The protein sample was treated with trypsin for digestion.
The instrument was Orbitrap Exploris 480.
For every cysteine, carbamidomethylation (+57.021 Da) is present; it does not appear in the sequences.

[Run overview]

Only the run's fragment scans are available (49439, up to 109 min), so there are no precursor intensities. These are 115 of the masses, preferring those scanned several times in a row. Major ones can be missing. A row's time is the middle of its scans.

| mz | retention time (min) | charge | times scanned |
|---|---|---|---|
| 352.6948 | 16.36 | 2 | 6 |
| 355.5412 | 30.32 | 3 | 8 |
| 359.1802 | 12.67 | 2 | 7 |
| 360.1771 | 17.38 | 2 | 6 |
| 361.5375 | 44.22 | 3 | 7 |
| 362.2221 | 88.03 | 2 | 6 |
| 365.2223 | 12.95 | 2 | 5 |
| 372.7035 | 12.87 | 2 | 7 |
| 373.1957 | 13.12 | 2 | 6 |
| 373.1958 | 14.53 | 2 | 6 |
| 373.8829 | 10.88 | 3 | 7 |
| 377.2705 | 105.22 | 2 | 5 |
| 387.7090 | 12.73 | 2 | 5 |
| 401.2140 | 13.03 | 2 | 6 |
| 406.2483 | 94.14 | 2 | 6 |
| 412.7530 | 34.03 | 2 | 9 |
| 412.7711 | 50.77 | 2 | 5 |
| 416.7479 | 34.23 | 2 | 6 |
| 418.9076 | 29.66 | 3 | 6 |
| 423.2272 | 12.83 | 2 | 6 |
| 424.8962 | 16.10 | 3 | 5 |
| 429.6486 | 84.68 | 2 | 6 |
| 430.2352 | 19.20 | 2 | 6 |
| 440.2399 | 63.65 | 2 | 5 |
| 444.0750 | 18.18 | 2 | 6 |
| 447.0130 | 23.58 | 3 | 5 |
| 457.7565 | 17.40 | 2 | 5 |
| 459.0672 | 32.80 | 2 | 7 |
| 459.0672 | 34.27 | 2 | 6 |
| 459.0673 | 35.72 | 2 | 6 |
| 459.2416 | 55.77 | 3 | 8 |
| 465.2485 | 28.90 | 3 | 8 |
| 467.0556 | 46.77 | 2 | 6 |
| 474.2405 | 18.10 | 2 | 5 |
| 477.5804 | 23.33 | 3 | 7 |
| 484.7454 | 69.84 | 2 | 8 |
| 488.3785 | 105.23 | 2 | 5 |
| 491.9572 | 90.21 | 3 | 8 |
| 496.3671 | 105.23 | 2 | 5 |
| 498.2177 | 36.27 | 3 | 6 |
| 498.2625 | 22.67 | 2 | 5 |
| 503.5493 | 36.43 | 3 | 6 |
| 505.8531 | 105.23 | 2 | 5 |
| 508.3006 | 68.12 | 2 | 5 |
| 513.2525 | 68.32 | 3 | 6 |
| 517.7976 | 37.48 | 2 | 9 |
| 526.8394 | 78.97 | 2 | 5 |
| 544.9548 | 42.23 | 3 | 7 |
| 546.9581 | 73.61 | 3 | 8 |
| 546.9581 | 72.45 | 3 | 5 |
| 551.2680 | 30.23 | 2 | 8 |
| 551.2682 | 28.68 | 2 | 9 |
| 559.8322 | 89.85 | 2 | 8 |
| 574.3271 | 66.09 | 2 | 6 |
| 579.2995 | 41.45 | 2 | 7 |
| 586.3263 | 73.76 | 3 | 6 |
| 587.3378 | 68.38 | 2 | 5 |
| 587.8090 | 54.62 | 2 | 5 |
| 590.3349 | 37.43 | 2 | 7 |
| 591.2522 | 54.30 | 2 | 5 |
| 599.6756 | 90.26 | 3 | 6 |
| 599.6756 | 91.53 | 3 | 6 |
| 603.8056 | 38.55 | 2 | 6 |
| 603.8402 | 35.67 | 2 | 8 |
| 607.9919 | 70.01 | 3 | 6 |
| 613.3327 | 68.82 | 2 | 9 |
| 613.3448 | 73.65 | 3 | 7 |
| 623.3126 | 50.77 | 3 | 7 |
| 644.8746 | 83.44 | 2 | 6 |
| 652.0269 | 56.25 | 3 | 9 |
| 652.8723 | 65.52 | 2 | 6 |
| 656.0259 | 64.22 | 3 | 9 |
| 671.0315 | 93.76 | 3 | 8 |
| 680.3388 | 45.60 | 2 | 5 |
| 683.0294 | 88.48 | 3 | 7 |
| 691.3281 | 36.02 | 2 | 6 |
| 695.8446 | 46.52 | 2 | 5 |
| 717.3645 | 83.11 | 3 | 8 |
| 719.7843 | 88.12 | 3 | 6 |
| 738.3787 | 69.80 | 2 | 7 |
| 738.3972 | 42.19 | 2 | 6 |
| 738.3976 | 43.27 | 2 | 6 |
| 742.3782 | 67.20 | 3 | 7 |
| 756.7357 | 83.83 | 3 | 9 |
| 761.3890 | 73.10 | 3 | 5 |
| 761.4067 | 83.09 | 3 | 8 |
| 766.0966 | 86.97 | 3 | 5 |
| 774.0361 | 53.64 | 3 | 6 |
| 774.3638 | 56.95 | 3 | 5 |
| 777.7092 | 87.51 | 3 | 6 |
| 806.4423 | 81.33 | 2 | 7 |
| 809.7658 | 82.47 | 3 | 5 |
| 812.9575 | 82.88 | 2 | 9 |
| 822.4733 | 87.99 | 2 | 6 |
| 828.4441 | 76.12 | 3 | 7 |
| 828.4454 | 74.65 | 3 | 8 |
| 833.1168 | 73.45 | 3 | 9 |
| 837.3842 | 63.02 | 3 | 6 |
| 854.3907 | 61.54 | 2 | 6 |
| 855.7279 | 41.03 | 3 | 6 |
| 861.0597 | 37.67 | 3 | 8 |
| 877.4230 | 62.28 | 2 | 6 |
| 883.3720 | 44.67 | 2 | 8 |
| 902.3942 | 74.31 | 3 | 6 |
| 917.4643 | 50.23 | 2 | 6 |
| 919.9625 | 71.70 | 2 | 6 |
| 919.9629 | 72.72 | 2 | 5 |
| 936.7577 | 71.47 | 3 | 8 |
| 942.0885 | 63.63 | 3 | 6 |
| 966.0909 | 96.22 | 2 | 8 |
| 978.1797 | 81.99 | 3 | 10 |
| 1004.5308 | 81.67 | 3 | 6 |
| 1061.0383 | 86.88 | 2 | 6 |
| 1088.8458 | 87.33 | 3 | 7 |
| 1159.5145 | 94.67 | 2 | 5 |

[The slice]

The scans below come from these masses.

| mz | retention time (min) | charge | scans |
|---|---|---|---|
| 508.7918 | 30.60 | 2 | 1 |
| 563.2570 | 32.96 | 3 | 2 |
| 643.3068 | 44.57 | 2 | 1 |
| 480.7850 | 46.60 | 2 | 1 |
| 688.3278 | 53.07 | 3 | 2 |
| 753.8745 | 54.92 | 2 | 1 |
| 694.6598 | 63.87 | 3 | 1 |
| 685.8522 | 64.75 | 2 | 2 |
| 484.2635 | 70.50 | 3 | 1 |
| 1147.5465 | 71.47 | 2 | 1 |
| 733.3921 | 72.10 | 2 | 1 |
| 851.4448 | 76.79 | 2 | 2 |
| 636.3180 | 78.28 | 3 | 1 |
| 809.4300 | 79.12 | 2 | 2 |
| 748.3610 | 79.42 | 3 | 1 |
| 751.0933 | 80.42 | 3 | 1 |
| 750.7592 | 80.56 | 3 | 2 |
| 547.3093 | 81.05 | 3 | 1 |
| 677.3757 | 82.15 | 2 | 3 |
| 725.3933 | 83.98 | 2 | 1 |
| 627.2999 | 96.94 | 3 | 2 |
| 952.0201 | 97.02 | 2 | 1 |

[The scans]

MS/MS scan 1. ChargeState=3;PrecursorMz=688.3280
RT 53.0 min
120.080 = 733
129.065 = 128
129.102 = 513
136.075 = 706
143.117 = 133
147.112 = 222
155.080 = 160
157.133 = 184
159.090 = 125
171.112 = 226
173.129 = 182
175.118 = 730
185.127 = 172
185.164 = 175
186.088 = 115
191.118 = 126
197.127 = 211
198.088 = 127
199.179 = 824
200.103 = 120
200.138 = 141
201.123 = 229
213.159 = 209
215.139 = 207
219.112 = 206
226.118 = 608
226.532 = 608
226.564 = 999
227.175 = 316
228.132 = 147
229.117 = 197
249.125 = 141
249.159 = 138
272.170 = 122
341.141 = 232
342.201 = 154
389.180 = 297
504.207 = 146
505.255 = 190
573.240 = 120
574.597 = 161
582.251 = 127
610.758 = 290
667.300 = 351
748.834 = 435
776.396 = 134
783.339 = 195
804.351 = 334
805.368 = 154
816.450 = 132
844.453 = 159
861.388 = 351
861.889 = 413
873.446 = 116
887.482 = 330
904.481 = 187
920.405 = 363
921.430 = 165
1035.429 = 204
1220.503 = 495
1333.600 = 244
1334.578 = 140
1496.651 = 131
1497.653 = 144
Peak assignments:
immonium Y 136.08
y(1) 175.12
a(2) 199.18
b(2) 227.18
b(3) 342.20
internal PQY 389.18
internal DPQY 504.21
y(4) 505.26
y(9)-H2O++ 573.24
y(14)+++ 574.60
y(9)++ 582.25
y(10)++ 610.76
y(11)++ 667.30
y(12)++ 748.83
y(6) 783.34
y(13)-NH3++ 804.35
y(14)++ 861.39
y(14)++ iso1 861.89
y(7) 920.41
y(8) 1035.43
y(10) 1220.50
y(11) 1333.60
y(12) 1496.65
y(12) iso1 1497.65
Peptide: ILDPQYIGQDHYDCAVR
Match confidence: very strong

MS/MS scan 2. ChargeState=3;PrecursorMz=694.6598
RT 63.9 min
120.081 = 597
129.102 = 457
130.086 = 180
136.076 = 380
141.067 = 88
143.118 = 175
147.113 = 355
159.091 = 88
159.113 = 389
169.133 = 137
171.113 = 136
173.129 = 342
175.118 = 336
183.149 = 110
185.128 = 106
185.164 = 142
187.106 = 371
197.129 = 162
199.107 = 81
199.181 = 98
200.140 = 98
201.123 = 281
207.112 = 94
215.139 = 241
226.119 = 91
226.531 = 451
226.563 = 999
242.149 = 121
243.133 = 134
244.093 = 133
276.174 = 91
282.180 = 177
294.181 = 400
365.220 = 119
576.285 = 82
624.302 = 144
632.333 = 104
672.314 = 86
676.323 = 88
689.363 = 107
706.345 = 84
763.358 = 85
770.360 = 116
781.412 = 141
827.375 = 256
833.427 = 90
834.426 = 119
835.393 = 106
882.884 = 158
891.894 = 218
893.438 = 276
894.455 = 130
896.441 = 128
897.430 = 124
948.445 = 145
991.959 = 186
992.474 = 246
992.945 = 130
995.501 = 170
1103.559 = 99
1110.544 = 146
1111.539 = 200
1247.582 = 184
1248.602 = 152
Peak assignments:
immonium F 120.08
y(1)-H2O 129.10
y(1)-NH3 130.09
immonium Y 136.08
y(1) 147.11
a(2) 159.11
internal SL-CO 173.13
internal LA 185.13
b(2) 187.11
internal SL 201.12
internal LE-CO 215.14
internal LE 243.13
internal DGA 244.09
y(2)-H2O 276.17
b(3)-H2O 282.18
y(2) 294.18
y(3) 365.22
y(11)++ 624.30
b(7) 672.31
y(7) 781.41
y(15)++ 827.38
b(8) 835.39
y(16)-H2O++ 882.88
y(16)++ 891.89
y(8) 896.44
y(17)++ 948.45
y(18)++ 991.96
y(9) 995.50
y(10) 1110.54
y(10) iso1 1111.54
y(11) 1247.58
Peptide: VSLEDGAYHDVDSSELAFK
Match confidence: very strong

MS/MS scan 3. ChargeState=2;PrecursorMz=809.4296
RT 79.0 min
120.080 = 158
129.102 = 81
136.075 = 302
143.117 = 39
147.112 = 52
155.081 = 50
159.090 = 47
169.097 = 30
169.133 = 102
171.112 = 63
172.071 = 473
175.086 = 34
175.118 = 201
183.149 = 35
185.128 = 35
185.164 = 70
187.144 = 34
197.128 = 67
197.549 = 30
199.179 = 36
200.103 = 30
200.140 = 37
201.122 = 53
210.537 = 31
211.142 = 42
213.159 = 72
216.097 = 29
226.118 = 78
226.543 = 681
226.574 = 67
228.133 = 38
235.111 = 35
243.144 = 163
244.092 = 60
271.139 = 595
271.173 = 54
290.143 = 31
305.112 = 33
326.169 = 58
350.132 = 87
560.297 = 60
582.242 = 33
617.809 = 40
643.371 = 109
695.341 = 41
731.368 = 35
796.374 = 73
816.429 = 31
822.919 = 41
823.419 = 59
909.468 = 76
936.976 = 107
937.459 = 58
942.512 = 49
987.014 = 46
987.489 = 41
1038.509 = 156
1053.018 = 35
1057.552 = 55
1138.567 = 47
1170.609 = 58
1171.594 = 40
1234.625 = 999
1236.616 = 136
Peak assignments:
immonium Y 136.08
internal PV-CO 169.13
b(2) 172.07
y(1) 175.12
internal IP-CO 183.15
internal VI-CO 185.16
internal PV 197.13
internal IP 211.14
internal VI 213.16
a(3) 243.14
b(3) 271.14
y(2) 290.14
internal PVE 326.17
y(9)-H2O++ 560.30
y(4) 582.24
y(10)++ 617.81
y(5) 695.34
y(6) 796.37
y(7) 909.47
y(8) 1038.51
y(10) 1234.63
Peptide: GNVIPVEITIYEDR
Match confidence: very strong

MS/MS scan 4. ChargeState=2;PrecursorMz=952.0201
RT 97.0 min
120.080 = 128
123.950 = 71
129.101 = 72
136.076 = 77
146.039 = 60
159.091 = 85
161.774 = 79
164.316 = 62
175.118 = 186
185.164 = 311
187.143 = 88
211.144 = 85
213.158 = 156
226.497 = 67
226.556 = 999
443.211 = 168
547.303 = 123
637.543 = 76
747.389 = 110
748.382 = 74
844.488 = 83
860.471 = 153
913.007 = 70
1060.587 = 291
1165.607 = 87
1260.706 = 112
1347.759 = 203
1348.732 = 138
Peak assignments:
y(1)-H2O 129.10
a(2) 185.16
b(2) 213.16
b(4) 443.21
y(5) 547.30
y(7) 747.39
y(8) 860.47
y(10) 1060.59
y(12) 1260.71
y(13) 1347.76
Peptide: IVDDLSSLTVLEAAELSK
Match confidence: strong

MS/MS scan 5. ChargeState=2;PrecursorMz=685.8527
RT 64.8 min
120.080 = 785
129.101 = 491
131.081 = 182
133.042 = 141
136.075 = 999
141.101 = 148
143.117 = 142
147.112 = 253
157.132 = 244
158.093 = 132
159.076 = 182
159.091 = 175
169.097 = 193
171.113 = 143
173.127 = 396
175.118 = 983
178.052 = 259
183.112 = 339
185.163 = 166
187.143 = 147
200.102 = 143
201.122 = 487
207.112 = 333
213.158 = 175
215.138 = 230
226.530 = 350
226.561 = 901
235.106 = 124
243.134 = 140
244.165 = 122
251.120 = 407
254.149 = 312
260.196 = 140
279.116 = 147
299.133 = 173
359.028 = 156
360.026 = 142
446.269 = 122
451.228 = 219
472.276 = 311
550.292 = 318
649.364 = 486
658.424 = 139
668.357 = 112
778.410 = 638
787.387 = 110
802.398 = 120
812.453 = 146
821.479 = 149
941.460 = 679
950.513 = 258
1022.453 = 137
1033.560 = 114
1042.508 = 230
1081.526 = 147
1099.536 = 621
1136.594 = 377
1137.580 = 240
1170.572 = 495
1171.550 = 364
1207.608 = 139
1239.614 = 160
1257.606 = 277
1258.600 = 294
Peak assignments:
immonium Y 136.08
y(1)-NH3 158.09
y(1) 175.12
a(2) 207.11
b(2) 235.11
y(4) 446.27
y(6) 658.42
y(7) 821.48
y(8) 950.51
y(10) 1136.59
y(11) 1207.61
Peptide: YAGEEYLVLSAR
Match confidence: very strong

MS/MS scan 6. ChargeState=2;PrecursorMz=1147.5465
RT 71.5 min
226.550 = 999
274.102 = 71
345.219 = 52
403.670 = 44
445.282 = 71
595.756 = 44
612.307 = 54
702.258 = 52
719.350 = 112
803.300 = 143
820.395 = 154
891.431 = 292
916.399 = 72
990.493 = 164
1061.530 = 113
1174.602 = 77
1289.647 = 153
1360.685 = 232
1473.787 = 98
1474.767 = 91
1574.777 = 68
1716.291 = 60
Peak assignments:
b(3) 274.10
y(4) 445.28
b(7)-H2O 702.26
y(6) 719.35
b(8)-H2O 803.30
y(7) 820.40
y(8) 891.43
b(9)-H2O 916.40
y(9) 990.49
y(10) 1061.53
y(11) 1174.60
y(12) 1289.65
y(13) 1360.69
y(14) 1473.79
Peptide: SGETEDTTIADLAVATNCGQIK
Match confidence: very strong

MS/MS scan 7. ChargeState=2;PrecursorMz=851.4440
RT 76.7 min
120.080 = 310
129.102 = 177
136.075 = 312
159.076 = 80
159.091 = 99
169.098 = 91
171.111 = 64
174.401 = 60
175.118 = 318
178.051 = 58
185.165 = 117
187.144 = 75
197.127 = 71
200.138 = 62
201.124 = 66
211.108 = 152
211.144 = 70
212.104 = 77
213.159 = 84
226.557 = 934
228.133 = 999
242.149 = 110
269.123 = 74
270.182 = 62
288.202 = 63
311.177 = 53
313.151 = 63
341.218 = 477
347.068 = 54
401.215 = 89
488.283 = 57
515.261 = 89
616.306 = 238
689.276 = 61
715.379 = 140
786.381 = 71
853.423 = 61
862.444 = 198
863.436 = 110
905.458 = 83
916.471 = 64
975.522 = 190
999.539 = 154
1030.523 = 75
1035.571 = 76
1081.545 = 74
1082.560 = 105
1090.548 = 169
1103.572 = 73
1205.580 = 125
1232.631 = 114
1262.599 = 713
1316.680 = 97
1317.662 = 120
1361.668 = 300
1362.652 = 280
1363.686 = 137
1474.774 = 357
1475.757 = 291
Peak assignments:
immonium F 120.08
y(1) 175.12
internal LV-CO 185.17
a(2) 200.14
internal VT 201.12
b(2)-NH3 211.11
internal NP 212.10
internal LV 213.16
b(2) 228.13
internal QL 242.15
internal LVG 270.18
internal TNP 313.15
b(3) 341.22
y(3) 401.22
y(4) 515.26
y(5) 616.31
y(6) 715.38
y(7) 862.44
y(8) 975.52
y(9) 1090.55
y(10) 1205.58
y(11) 1262.60
y(12) 1361.67
y(13) 1474.77
Peptide: VQLVGDDLFVTNPER
Match confidence: moderate
Not ruled out: VQIVGDDIFVTNPER (very weak); VQIVGDDLFVTNPER (very weak)

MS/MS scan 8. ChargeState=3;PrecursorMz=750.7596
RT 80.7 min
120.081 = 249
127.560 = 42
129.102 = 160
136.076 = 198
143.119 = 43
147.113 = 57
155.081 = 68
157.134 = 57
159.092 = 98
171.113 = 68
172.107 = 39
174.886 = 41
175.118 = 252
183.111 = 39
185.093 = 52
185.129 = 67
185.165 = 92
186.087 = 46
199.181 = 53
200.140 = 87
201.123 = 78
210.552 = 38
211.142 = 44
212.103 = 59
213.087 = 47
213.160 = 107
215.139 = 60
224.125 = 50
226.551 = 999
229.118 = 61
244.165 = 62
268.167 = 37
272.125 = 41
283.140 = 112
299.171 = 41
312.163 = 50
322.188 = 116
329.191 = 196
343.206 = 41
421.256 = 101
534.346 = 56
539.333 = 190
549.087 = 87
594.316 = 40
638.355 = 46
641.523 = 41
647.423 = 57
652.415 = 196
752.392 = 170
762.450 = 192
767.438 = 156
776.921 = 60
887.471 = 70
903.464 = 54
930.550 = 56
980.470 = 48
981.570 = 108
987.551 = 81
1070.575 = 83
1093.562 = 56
Peak assignments:
a(2) 157.13
y(1) 175.12
b(2) 185.13
internal GPG 212.10
internal AGPG 283.14
y(3)-NH3 312.16
b(3) 322.19
y(3) 329.19
b(4) 421.26
b(5) 534.35
b(6) 647.42
b(7) 762.45
b(9) 930.55
b(10) 987.55
Peptide: IAHVILDPAGPGQ[+0.9840]KVDLPVPGR
Match confidence: moderate
Not ruled out: IAHVILDPAGPGQKVDLPVPGR at M+1 (very weak)

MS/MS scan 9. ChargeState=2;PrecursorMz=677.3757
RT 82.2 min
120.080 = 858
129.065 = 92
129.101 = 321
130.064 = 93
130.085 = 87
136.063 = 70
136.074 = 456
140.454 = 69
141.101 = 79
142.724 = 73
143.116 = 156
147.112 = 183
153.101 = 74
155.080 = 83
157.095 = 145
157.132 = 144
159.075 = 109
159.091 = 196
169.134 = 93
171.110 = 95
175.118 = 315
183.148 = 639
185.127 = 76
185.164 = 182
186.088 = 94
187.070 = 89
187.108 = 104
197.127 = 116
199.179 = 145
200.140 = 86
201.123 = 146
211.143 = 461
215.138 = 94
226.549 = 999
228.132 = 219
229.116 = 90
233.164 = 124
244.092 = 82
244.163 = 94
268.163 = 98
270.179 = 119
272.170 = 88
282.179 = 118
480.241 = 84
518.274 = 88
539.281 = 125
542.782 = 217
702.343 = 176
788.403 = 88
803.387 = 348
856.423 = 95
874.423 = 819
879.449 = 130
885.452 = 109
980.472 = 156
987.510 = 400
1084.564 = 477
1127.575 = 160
Peak assignments:
immonium F 120.08
a(2) 129.10
y(1)-NH3 130.09
immonium Y 136.07
internal GL-CO 143.12
y(1) 147.11
b(2) 157.10
internal LA-CO 157.13
internal GT 159.08
internal GL 171.11
internal LP-CO 183.15
internal LA 185.13
internal LP 211.14
internal GLP 268.16
b(3) 270.18
internal PLA 282.18
y(5) 539.28
y(10)++ 542.78
y(6) 702.34
y(7) 803.39
y(8)-H2O 856.42
y(8) 874.42
y(9) 987.51
y(10) 1084.56
Peptide: VGLPLATYFSGTK
Match confidence: very strong

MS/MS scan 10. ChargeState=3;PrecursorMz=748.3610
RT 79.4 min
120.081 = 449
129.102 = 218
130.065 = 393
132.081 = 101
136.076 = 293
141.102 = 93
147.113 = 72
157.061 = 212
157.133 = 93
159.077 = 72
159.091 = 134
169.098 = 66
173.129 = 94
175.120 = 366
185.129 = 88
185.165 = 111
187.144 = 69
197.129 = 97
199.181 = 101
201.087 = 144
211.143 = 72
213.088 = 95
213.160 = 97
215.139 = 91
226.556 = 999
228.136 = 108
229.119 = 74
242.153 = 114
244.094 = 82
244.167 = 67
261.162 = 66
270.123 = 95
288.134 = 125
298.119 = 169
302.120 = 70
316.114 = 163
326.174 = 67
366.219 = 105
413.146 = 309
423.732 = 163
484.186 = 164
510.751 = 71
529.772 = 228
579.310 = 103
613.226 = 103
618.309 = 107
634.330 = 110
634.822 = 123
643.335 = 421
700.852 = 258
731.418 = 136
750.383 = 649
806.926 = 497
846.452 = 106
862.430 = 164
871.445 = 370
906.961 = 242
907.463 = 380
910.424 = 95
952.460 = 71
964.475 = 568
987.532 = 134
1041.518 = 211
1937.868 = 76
Peak assignments:
immonium W 159.09
y(1) 175.12
internal IV-CO 185.17
internal IT-CO 187.14
internal VP 197.13
internal AE 201.09
internal PD 213.09
internal IV 213.16
internal IT 215.14
internal QV 228.14
internal DQ 244.09
a(2) 288.13
b(2)-H2O 298.12
internal DAE 316.11
y(5)++ 366.22
b(3)-H2O 413.15
y(6)++ 423.73
b(4)-H2O 484.19
y(8)++ 529.77
y(9)++ 579.31
b(5)-H2O 613.23
y(10)-H2O++ 634.33
y(10)-NH3++ 634.82
y(10)++ 643.34
y(11)++ 700.85
y(5) 731.42
y(12)++ 750.38
y(13)++ 806.93
y(6) 846.45
y(14)-H2O++ 862.43
y(14)++ 871.45
y(15)++ 906.96
y(15)++ iso1 907.46
y(16)++ 964.48
y(8)-NH3 1041.52
Peptide: EWDAEIVDQVPDDRITWR
Match confidence: very strong

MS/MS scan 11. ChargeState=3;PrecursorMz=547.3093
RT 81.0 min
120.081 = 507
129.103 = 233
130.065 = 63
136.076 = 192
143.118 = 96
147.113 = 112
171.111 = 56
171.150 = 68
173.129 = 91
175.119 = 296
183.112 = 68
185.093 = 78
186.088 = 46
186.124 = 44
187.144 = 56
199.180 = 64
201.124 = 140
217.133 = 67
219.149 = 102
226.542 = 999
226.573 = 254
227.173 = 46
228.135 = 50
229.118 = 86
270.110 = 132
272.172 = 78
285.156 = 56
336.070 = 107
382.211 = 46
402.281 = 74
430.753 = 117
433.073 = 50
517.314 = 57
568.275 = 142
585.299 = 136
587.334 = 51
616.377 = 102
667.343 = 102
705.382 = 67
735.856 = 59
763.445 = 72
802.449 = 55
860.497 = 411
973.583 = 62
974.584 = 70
Peak assignments:
immonium F 120.08
y(1) 175.12
a(2) 185.09
b(3) 270.11
internal GLN 285.16
internal PGLN 382.21
y(3) 402.28
y(7)++ 430.75
y(4) 517.31
b(6) 568.28
y(5) 616.38
b(7) 667.34
y(6) 763.45
y(7) 860.50
y(8) 973.58
y(8) iso1 974.58
Peptide: DPGLNAVIPFVDKVR
Match confidence: very strong

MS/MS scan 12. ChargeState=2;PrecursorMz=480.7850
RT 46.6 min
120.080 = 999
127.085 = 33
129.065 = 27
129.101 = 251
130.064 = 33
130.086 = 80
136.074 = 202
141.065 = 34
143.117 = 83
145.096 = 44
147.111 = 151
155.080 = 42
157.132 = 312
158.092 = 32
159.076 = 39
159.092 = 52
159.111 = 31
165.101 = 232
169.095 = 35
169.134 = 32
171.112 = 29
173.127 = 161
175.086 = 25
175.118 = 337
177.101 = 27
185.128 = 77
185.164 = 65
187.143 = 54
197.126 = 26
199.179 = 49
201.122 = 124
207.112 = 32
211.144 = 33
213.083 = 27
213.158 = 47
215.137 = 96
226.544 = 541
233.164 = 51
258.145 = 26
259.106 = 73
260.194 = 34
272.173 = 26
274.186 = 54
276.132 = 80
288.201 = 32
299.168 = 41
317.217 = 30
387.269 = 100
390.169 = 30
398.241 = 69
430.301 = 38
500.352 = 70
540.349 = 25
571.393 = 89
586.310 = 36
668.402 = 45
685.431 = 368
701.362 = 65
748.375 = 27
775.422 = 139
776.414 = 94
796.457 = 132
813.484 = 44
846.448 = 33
Peak assignments:
immonium F 120.08
y(1)-NH3 158.09
y(1) 175.12
b(2)-NH3 259.11
y(2) 274.19
b(2) 276.13
internal NAL 299.17
y(3) 387.27
y(4) 500.35
y(5) 571.39
y(6)-NH3 668.40
y(6) 685.43
y(7)-NH3 796.46
y(7) 813.48
Peptide: FQNALLVR
Match confidence: moderate
Not ruled out: FQNALIVR (very weak)

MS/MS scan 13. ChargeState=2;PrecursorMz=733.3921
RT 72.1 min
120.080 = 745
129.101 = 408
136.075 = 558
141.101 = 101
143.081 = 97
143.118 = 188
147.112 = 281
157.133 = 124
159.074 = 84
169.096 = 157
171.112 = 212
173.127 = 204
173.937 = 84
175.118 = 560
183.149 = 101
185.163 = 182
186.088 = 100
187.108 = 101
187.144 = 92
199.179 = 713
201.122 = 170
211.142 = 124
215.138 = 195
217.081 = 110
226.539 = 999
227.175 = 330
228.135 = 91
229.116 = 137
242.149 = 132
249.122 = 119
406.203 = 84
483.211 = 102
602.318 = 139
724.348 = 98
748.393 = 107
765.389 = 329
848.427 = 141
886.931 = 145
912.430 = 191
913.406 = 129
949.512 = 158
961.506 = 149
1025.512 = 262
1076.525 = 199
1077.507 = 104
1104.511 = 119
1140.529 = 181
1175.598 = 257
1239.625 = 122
Peak assignments:
immonium Y 136.08
y(1) 175.12
a(2) 199.18
b(2) 227.18
internal GGI 228.14
internal GIA 242.15
y(6) 602.32
y(7) 765.39
y(8)-CH4SO 848.43
y(8) 912.43
y(9)-CH4SO 961.51
y(9) 1025.51
y(10) 1140.53
y(11)-CH4SO 1175.60
y(11) 1239.63
Peptide: LIVDLM[+15.9949]YEGGIAR
Match confidence: very strong

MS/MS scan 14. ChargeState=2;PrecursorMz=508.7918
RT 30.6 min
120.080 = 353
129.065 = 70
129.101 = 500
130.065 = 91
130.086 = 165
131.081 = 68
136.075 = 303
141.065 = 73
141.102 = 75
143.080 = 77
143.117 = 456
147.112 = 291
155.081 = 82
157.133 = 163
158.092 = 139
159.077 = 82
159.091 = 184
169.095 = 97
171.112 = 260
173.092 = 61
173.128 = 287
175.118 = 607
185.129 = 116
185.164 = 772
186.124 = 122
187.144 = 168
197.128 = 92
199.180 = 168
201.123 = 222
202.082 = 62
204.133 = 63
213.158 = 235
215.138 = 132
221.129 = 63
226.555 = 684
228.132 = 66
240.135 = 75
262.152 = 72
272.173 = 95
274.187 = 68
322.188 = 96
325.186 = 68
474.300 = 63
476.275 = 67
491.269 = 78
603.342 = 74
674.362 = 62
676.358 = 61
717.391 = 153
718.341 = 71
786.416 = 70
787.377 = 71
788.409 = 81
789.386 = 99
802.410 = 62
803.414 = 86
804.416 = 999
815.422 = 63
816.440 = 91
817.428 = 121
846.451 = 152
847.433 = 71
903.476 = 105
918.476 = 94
Peak assignments: no assignments
Peptide: not identified

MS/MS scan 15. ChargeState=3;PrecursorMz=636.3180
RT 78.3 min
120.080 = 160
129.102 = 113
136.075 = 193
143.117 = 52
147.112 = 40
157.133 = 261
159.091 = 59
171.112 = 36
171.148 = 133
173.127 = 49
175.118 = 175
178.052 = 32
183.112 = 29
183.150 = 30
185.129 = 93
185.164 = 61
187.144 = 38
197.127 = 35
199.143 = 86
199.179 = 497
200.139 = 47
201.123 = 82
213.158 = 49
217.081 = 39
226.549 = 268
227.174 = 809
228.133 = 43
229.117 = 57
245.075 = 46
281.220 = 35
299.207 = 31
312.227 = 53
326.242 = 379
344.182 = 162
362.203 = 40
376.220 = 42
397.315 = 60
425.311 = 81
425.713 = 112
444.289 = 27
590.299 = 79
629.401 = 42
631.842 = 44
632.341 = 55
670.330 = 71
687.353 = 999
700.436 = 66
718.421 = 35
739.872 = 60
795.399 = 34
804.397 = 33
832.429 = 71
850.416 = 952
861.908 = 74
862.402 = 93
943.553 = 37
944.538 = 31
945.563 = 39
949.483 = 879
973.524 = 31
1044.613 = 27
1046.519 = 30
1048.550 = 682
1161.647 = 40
Peak assignments:
immonium F 120.08
a(2) 157.13
y(1) 175.12
b(2) 185.13
y(5) 629.40
y(11)++ 631.84
y(11)++ iso1 632.34
y(6) 700.44
y(13)++ 739.87
y(14)-H2O++ 795.40
y(14)++ 804.40
y(15)++ 861.91
y(15)++ iso1 862.40
y(8) 943.55
Peptide: ALDETDGDFDKAVELLR
Match confidence: strong

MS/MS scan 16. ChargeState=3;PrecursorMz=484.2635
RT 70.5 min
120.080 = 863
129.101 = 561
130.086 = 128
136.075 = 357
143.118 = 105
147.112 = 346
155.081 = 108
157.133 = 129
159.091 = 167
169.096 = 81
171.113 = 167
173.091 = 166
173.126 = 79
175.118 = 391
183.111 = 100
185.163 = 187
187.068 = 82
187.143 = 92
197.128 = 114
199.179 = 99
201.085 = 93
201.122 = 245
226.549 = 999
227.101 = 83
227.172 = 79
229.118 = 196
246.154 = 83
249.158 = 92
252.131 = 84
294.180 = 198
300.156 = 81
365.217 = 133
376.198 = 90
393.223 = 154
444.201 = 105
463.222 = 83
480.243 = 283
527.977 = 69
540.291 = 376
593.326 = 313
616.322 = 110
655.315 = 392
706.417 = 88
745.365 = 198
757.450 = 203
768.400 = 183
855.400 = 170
Peak assignments:
immonium F 120.08
y(1)-H2O 129.10
y(1)-NH3 130.09
y(1) 147.11
y(3)++ 183.11
y(2) 294.18
b(6)-NH3++ 300.16
y(3) 365.22
y(4)-NH3 463.22
y(4) 480.24
y(5) 593.33
b(6) 616.32
y(6) 706.42
b(7) 745.37
Peptide: AKLSTDELLDAFK
Match confidence: very strong

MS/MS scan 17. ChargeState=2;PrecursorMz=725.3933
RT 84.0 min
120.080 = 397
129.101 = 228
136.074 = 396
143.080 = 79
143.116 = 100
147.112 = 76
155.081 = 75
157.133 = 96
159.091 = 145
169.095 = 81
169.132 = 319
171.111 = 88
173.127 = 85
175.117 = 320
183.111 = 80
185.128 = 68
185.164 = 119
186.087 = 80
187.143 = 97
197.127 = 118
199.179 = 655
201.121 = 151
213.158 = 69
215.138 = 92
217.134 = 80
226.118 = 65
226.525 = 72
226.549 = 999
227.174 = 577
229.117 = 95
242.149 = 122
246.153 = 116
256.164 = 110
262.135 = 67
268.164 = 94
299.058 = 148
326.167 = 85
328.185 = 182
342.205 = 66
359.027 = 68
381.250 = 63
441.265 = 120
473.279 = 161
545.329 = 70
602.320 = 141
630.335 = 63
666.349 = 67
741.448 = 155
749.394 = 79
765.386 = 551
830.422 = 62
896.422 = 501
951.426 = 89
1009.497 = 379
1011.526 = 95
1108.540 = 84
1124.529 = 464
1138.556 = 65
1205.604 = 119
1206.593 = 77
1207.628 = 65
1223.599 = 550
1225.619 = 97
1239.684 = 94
Against scan 13, the neutral mass is about 16.00 Da lighter. The peaks in common include scan 13's b(2), y(1), y(6) and y(7). Shifted by that mass: scan 13's y(8) to 896.42, y(9) to 1009.50, y(10) to 1124.53.
Peak assignments:
immonium Y 136.07
internal GI-CO 143.12
internal IA-CO 157.13
internal GI 171.11
y(1) 175.12
internal IA 185.13
internal IV-CO 185.16
a(2) 199.18
internal DL-CO 201.12
internal IV 213.16
b(2) 227.17
internal DL 229.12
internal GIA 242.15
y(2) 246.15
internal IVD 328.19
b(4) 441.27
y(5) 473.28
y(6) 602.32
y(7) 765.39
y(8) 896.42
y(9) 1009.50
y(10) 1124.53
y(11) 1223.60
Peptide: LIVDLMYEGGIAR
Match confidence: very strong

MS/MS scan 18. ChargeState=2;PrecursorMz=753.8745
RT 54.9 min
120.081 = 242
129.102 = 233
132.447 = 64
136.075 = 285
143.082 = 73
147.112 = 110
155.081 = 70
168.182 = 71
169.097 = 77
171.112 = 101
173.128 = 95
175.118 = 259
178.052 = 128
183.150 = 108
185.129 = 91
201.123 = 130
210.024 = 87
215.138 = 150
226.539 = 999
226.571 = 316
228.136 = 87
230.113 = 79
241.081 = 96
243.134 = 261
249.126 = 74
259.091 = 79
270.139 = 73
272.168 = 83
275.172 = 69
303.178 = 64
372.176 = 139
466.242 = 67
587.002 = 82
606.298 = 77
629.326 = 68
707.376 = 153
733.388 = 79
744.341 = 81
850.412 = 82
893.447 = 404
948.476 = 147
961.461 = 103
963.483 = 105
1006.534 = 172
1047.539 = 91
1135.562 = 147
Peak assignments: no assignments
Peptide: unknown

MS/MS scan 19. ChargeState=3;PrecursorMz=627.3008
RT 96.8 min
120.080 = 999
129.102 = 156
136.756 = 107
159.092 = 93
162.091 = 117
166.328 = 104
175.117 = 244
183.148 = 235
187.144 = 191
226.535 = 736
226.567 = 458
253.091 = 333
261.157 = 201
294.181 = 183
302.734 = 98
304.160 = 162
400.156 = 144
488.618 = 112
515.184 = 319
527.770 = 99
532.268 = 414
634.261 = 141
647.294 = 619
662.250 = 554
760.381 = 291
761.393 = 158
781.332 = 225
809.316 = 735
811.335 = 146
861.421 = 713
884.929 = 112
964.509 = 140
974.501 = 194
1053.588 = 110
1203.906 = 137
Peak assignments:
immonium F 120.08
y(1) 175.12
b(2) 253.09
y(2) 304.16
b(3) 400.16
b(4) 515.18
y(9)-NH3++ 527.77
y(4) 532.27
a(5) 634.26
y(5) 647.29
b(5) 662.25
y(6) 760.38
b(6) 809.32
y(7) 861.42
y(8) 974.50
Peptide: DHFDFFPLTIDVEER
Match confidence: very strong

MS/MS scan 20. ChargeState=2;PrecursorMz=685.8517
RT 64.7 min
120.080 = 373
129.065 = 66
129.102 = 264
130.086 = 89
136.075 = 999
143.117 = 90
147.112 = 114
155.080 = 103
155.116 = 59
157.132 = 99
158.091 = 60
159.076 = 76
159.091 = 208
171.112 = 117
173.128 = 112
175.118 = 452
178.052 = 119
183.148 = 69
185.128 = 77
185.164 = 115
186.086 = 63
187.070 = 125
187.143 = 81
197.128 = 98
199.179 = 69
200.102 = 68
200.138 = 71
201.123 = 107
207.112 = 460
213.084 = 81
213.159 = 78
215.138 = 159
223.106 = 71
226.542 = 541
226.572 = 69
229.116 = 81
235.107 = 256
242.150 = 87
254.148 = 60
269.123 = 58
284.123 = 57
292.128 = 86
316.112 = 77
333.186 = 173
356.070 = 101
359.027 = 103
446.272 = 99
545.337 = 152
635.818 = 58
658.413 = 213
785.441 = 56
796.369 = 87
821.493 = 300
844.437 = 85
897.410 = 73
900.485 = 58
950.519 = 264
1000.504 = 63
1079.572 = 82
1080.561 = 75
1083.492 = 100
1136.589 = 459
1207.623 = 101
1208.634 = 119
The same precursor as scan 5 and at about the same time. The peaks in common include scan 5's b(2), y(1), y(4), y(6), y(7), y(8), y(10) and y(11).
Peak assignments:
internal AG 129.07
immonium Y 136.08
y(1)-NH3 158.09
internal SA 159.08
internal LS-CO 173.13
y(1) 175.12
internal LV-CO 185.16
internal GE 187.07
internal LS 201.12
a(2) 207.11
internal LV 213.16
b(2) 235.11
b(3) 292.13
internal GEE 316.11
y(3) 333.19
y(4) 446.27
y(5) 545.34
y(6) 658.41
y(7) 821.49
y(8) 950.52
y(9) 1079.57
y(10) 1136.59
y(11) 1207.62
y(11) iso1 1208.63
Peptide: YAGEEYLVLSAR
Match confidence: very strong

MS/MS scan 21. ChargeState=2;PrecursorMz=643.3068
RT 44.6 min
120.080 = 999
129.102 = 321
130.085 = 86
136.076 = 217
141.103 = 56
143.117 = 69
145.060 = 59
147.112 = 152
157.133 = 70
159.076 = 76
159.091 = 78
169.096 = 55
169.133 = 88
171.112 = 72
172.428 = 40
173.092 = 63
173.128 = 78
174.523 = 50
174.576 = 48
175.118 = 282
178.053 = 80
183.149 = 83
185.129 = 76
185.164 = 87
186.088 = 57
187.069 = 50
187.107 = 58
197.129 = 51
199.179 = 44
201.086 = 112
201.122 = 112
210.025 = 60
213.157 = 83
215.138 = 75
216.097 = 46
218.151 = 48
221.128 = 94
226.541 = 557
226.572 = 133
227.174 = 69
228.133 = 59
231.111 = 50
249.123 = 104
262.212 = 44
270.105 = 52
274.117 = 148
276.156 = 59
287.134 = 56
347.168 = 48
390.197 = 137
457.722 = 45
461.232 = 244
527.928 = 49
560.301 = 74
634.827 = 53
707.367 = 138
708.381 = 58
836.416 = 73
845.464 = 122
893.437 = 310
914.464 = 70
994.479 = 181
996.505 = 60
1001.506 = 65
Peak assignments:
immonium F 120.08
y(1)-H2O 129.10
y(1)-NH3 130.09
b(2) 145.06
y(1) 147.11
b(3)-H2O 274.12
y(2) 276.16
y(3) 390.20
y(4) 461.23
y(5) 560.30
y(6) 707.37
y(7) 836.42
y(8) 893.44
y(9) 994.48
Peptide: GSFTGEFVANEK
Match confidence: very strong

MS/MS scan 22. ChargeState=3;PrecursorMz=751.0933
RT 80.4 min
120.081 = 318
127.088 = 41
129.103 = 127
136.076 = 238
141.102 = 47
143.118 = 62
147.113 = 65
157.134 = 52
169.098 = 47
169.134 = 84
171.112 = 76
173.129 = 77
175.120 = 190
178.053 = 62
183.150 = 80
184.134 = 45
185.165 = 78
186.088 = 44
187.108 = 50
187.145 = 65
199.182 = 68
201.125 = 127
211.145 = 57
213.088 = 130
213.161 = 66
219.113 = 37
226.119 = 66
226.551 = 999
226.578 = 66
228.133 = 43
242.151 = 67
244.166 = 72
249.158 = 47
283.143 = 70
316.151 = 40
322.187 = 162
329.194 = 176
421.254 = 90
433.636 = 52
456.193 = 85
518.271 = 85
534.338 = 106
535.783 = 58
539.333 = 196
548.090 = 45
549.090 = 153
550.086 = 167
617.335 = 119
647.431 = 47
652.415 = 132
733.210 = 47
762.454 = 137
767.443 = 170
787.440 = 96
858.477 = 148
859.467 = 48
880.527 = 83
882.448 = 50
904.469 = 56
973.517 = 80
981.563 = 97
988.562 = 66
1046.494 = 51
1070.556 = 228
Peak assignments:
a(2) 157.13
y(1) 175.12
b(3) 322.19
y(3) 329.19
b(4) 421.25
b(5) 534.34
b(6) 647.43
b(7) 762.45
y(17)++ 858.48
Peptide: IAHVILDPAGPGQKVDLPVPGR at M+2
Match confidence: very weak
Not ruled out: IAHVILDPAGPGQ[+0.9840]KVDLPVPGR at M+1 (very weak)

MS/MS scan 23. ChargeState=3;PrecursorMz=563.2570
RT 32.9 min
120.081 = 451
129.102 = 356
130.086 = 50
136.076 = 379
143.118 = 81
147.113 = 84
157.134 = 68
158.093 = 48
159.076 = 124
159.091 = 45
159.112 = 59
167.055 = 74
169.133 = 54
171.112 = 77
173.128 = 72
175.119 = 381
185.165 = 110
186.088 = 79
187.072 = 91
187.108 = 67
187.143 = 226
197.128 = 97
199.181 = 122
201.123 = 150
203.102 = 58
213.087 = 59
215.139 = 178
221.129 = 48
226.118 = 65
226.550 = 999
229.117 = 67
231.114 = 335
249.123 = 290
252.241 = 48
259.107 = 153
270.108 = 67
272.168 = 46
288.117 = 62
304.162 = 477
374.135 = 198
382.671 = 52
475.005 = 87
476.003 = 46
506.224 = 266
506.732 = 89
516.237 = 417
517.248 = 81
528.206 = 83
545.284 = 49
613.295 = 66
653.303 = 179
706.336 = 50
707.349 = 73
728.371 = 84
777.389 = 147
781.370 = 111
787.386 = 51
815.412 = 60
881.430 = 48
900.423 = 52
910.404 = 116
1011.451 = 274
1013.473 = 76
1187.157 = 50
Peak assignments:
immonium F 120.08
y(1)-NH3 158.09
y(1) 175.12
a(2) 249.12
b(2)-H2O 259.11
internal DAT-H2O 270.11
internal DAT 288.12
y(2) 304.16
b(3)-H2O 374.14
y(6)-NH3++ 382.67
y(8)++ 506.22
y(4) 516.24
y(10)++ 613.30
y(5) 653.30
y(12)++ 706.34
y(6) 781.37
y(7) 910.40
y(8) 1011.45
Peptide: EFDATITEQHPDER
Match confidence: very strong

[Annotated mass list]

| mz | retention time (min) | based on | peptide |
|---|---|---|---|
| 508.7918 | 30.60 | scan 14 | unassigned |
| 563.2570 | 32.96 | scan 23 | EFDATITEQHPDER |
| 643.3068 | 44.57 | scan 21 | GSFTGEFVANEK |
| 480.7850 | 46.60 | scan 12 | FQNALLVR (I or L uncertain) |
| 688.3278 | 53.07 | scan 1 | ILDPQYIGQDHYDCAVR |
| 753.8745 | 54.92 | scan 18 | unassigned |
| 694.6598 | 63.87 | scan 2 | VSLEDGAYHDVDSSELAFK |
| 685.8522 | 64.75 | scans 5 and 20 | YAGEEYLVLSAR |
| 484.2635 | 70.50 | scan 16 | AKLSTDELLDAFK |
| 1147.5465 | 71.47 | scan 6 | SGETEDTTIADLAVATNCGQIK |
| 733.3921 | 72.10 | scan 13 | LIVDLM[+15.9949]YEGGIAR |
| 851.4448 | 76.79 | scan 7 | VQLVGDDLFVTNPER (I or L uncertain) |
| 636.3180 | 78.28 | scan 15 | ALDETDGDFDKAVELLR |
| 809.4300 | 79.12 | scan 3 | GNVIPVEITIYEDR |
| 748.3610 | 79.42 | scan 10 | EWDAEIVDQVPDDRITWR |
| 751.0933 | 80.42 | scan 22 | IAHVILDPAGPGQKVDLPVPGR at M+2 (only a guess) |
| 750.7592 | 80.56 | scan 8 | IAHVILDPAGPGQ[+0.9840]KVDLPVPGR (uncertain) |
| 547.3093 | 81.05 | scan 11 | DPGLNAVIPFVDKVR |
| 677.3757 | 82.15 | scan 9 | VGLPLATYFSGTK |
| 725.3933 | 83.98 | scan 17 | LIVDLMYEGGIAR |
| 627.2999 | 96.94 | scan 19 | DHFDFFPLTIDVEER |
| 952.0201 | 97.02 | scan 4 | IVDDLSSLTVLEAAELSK |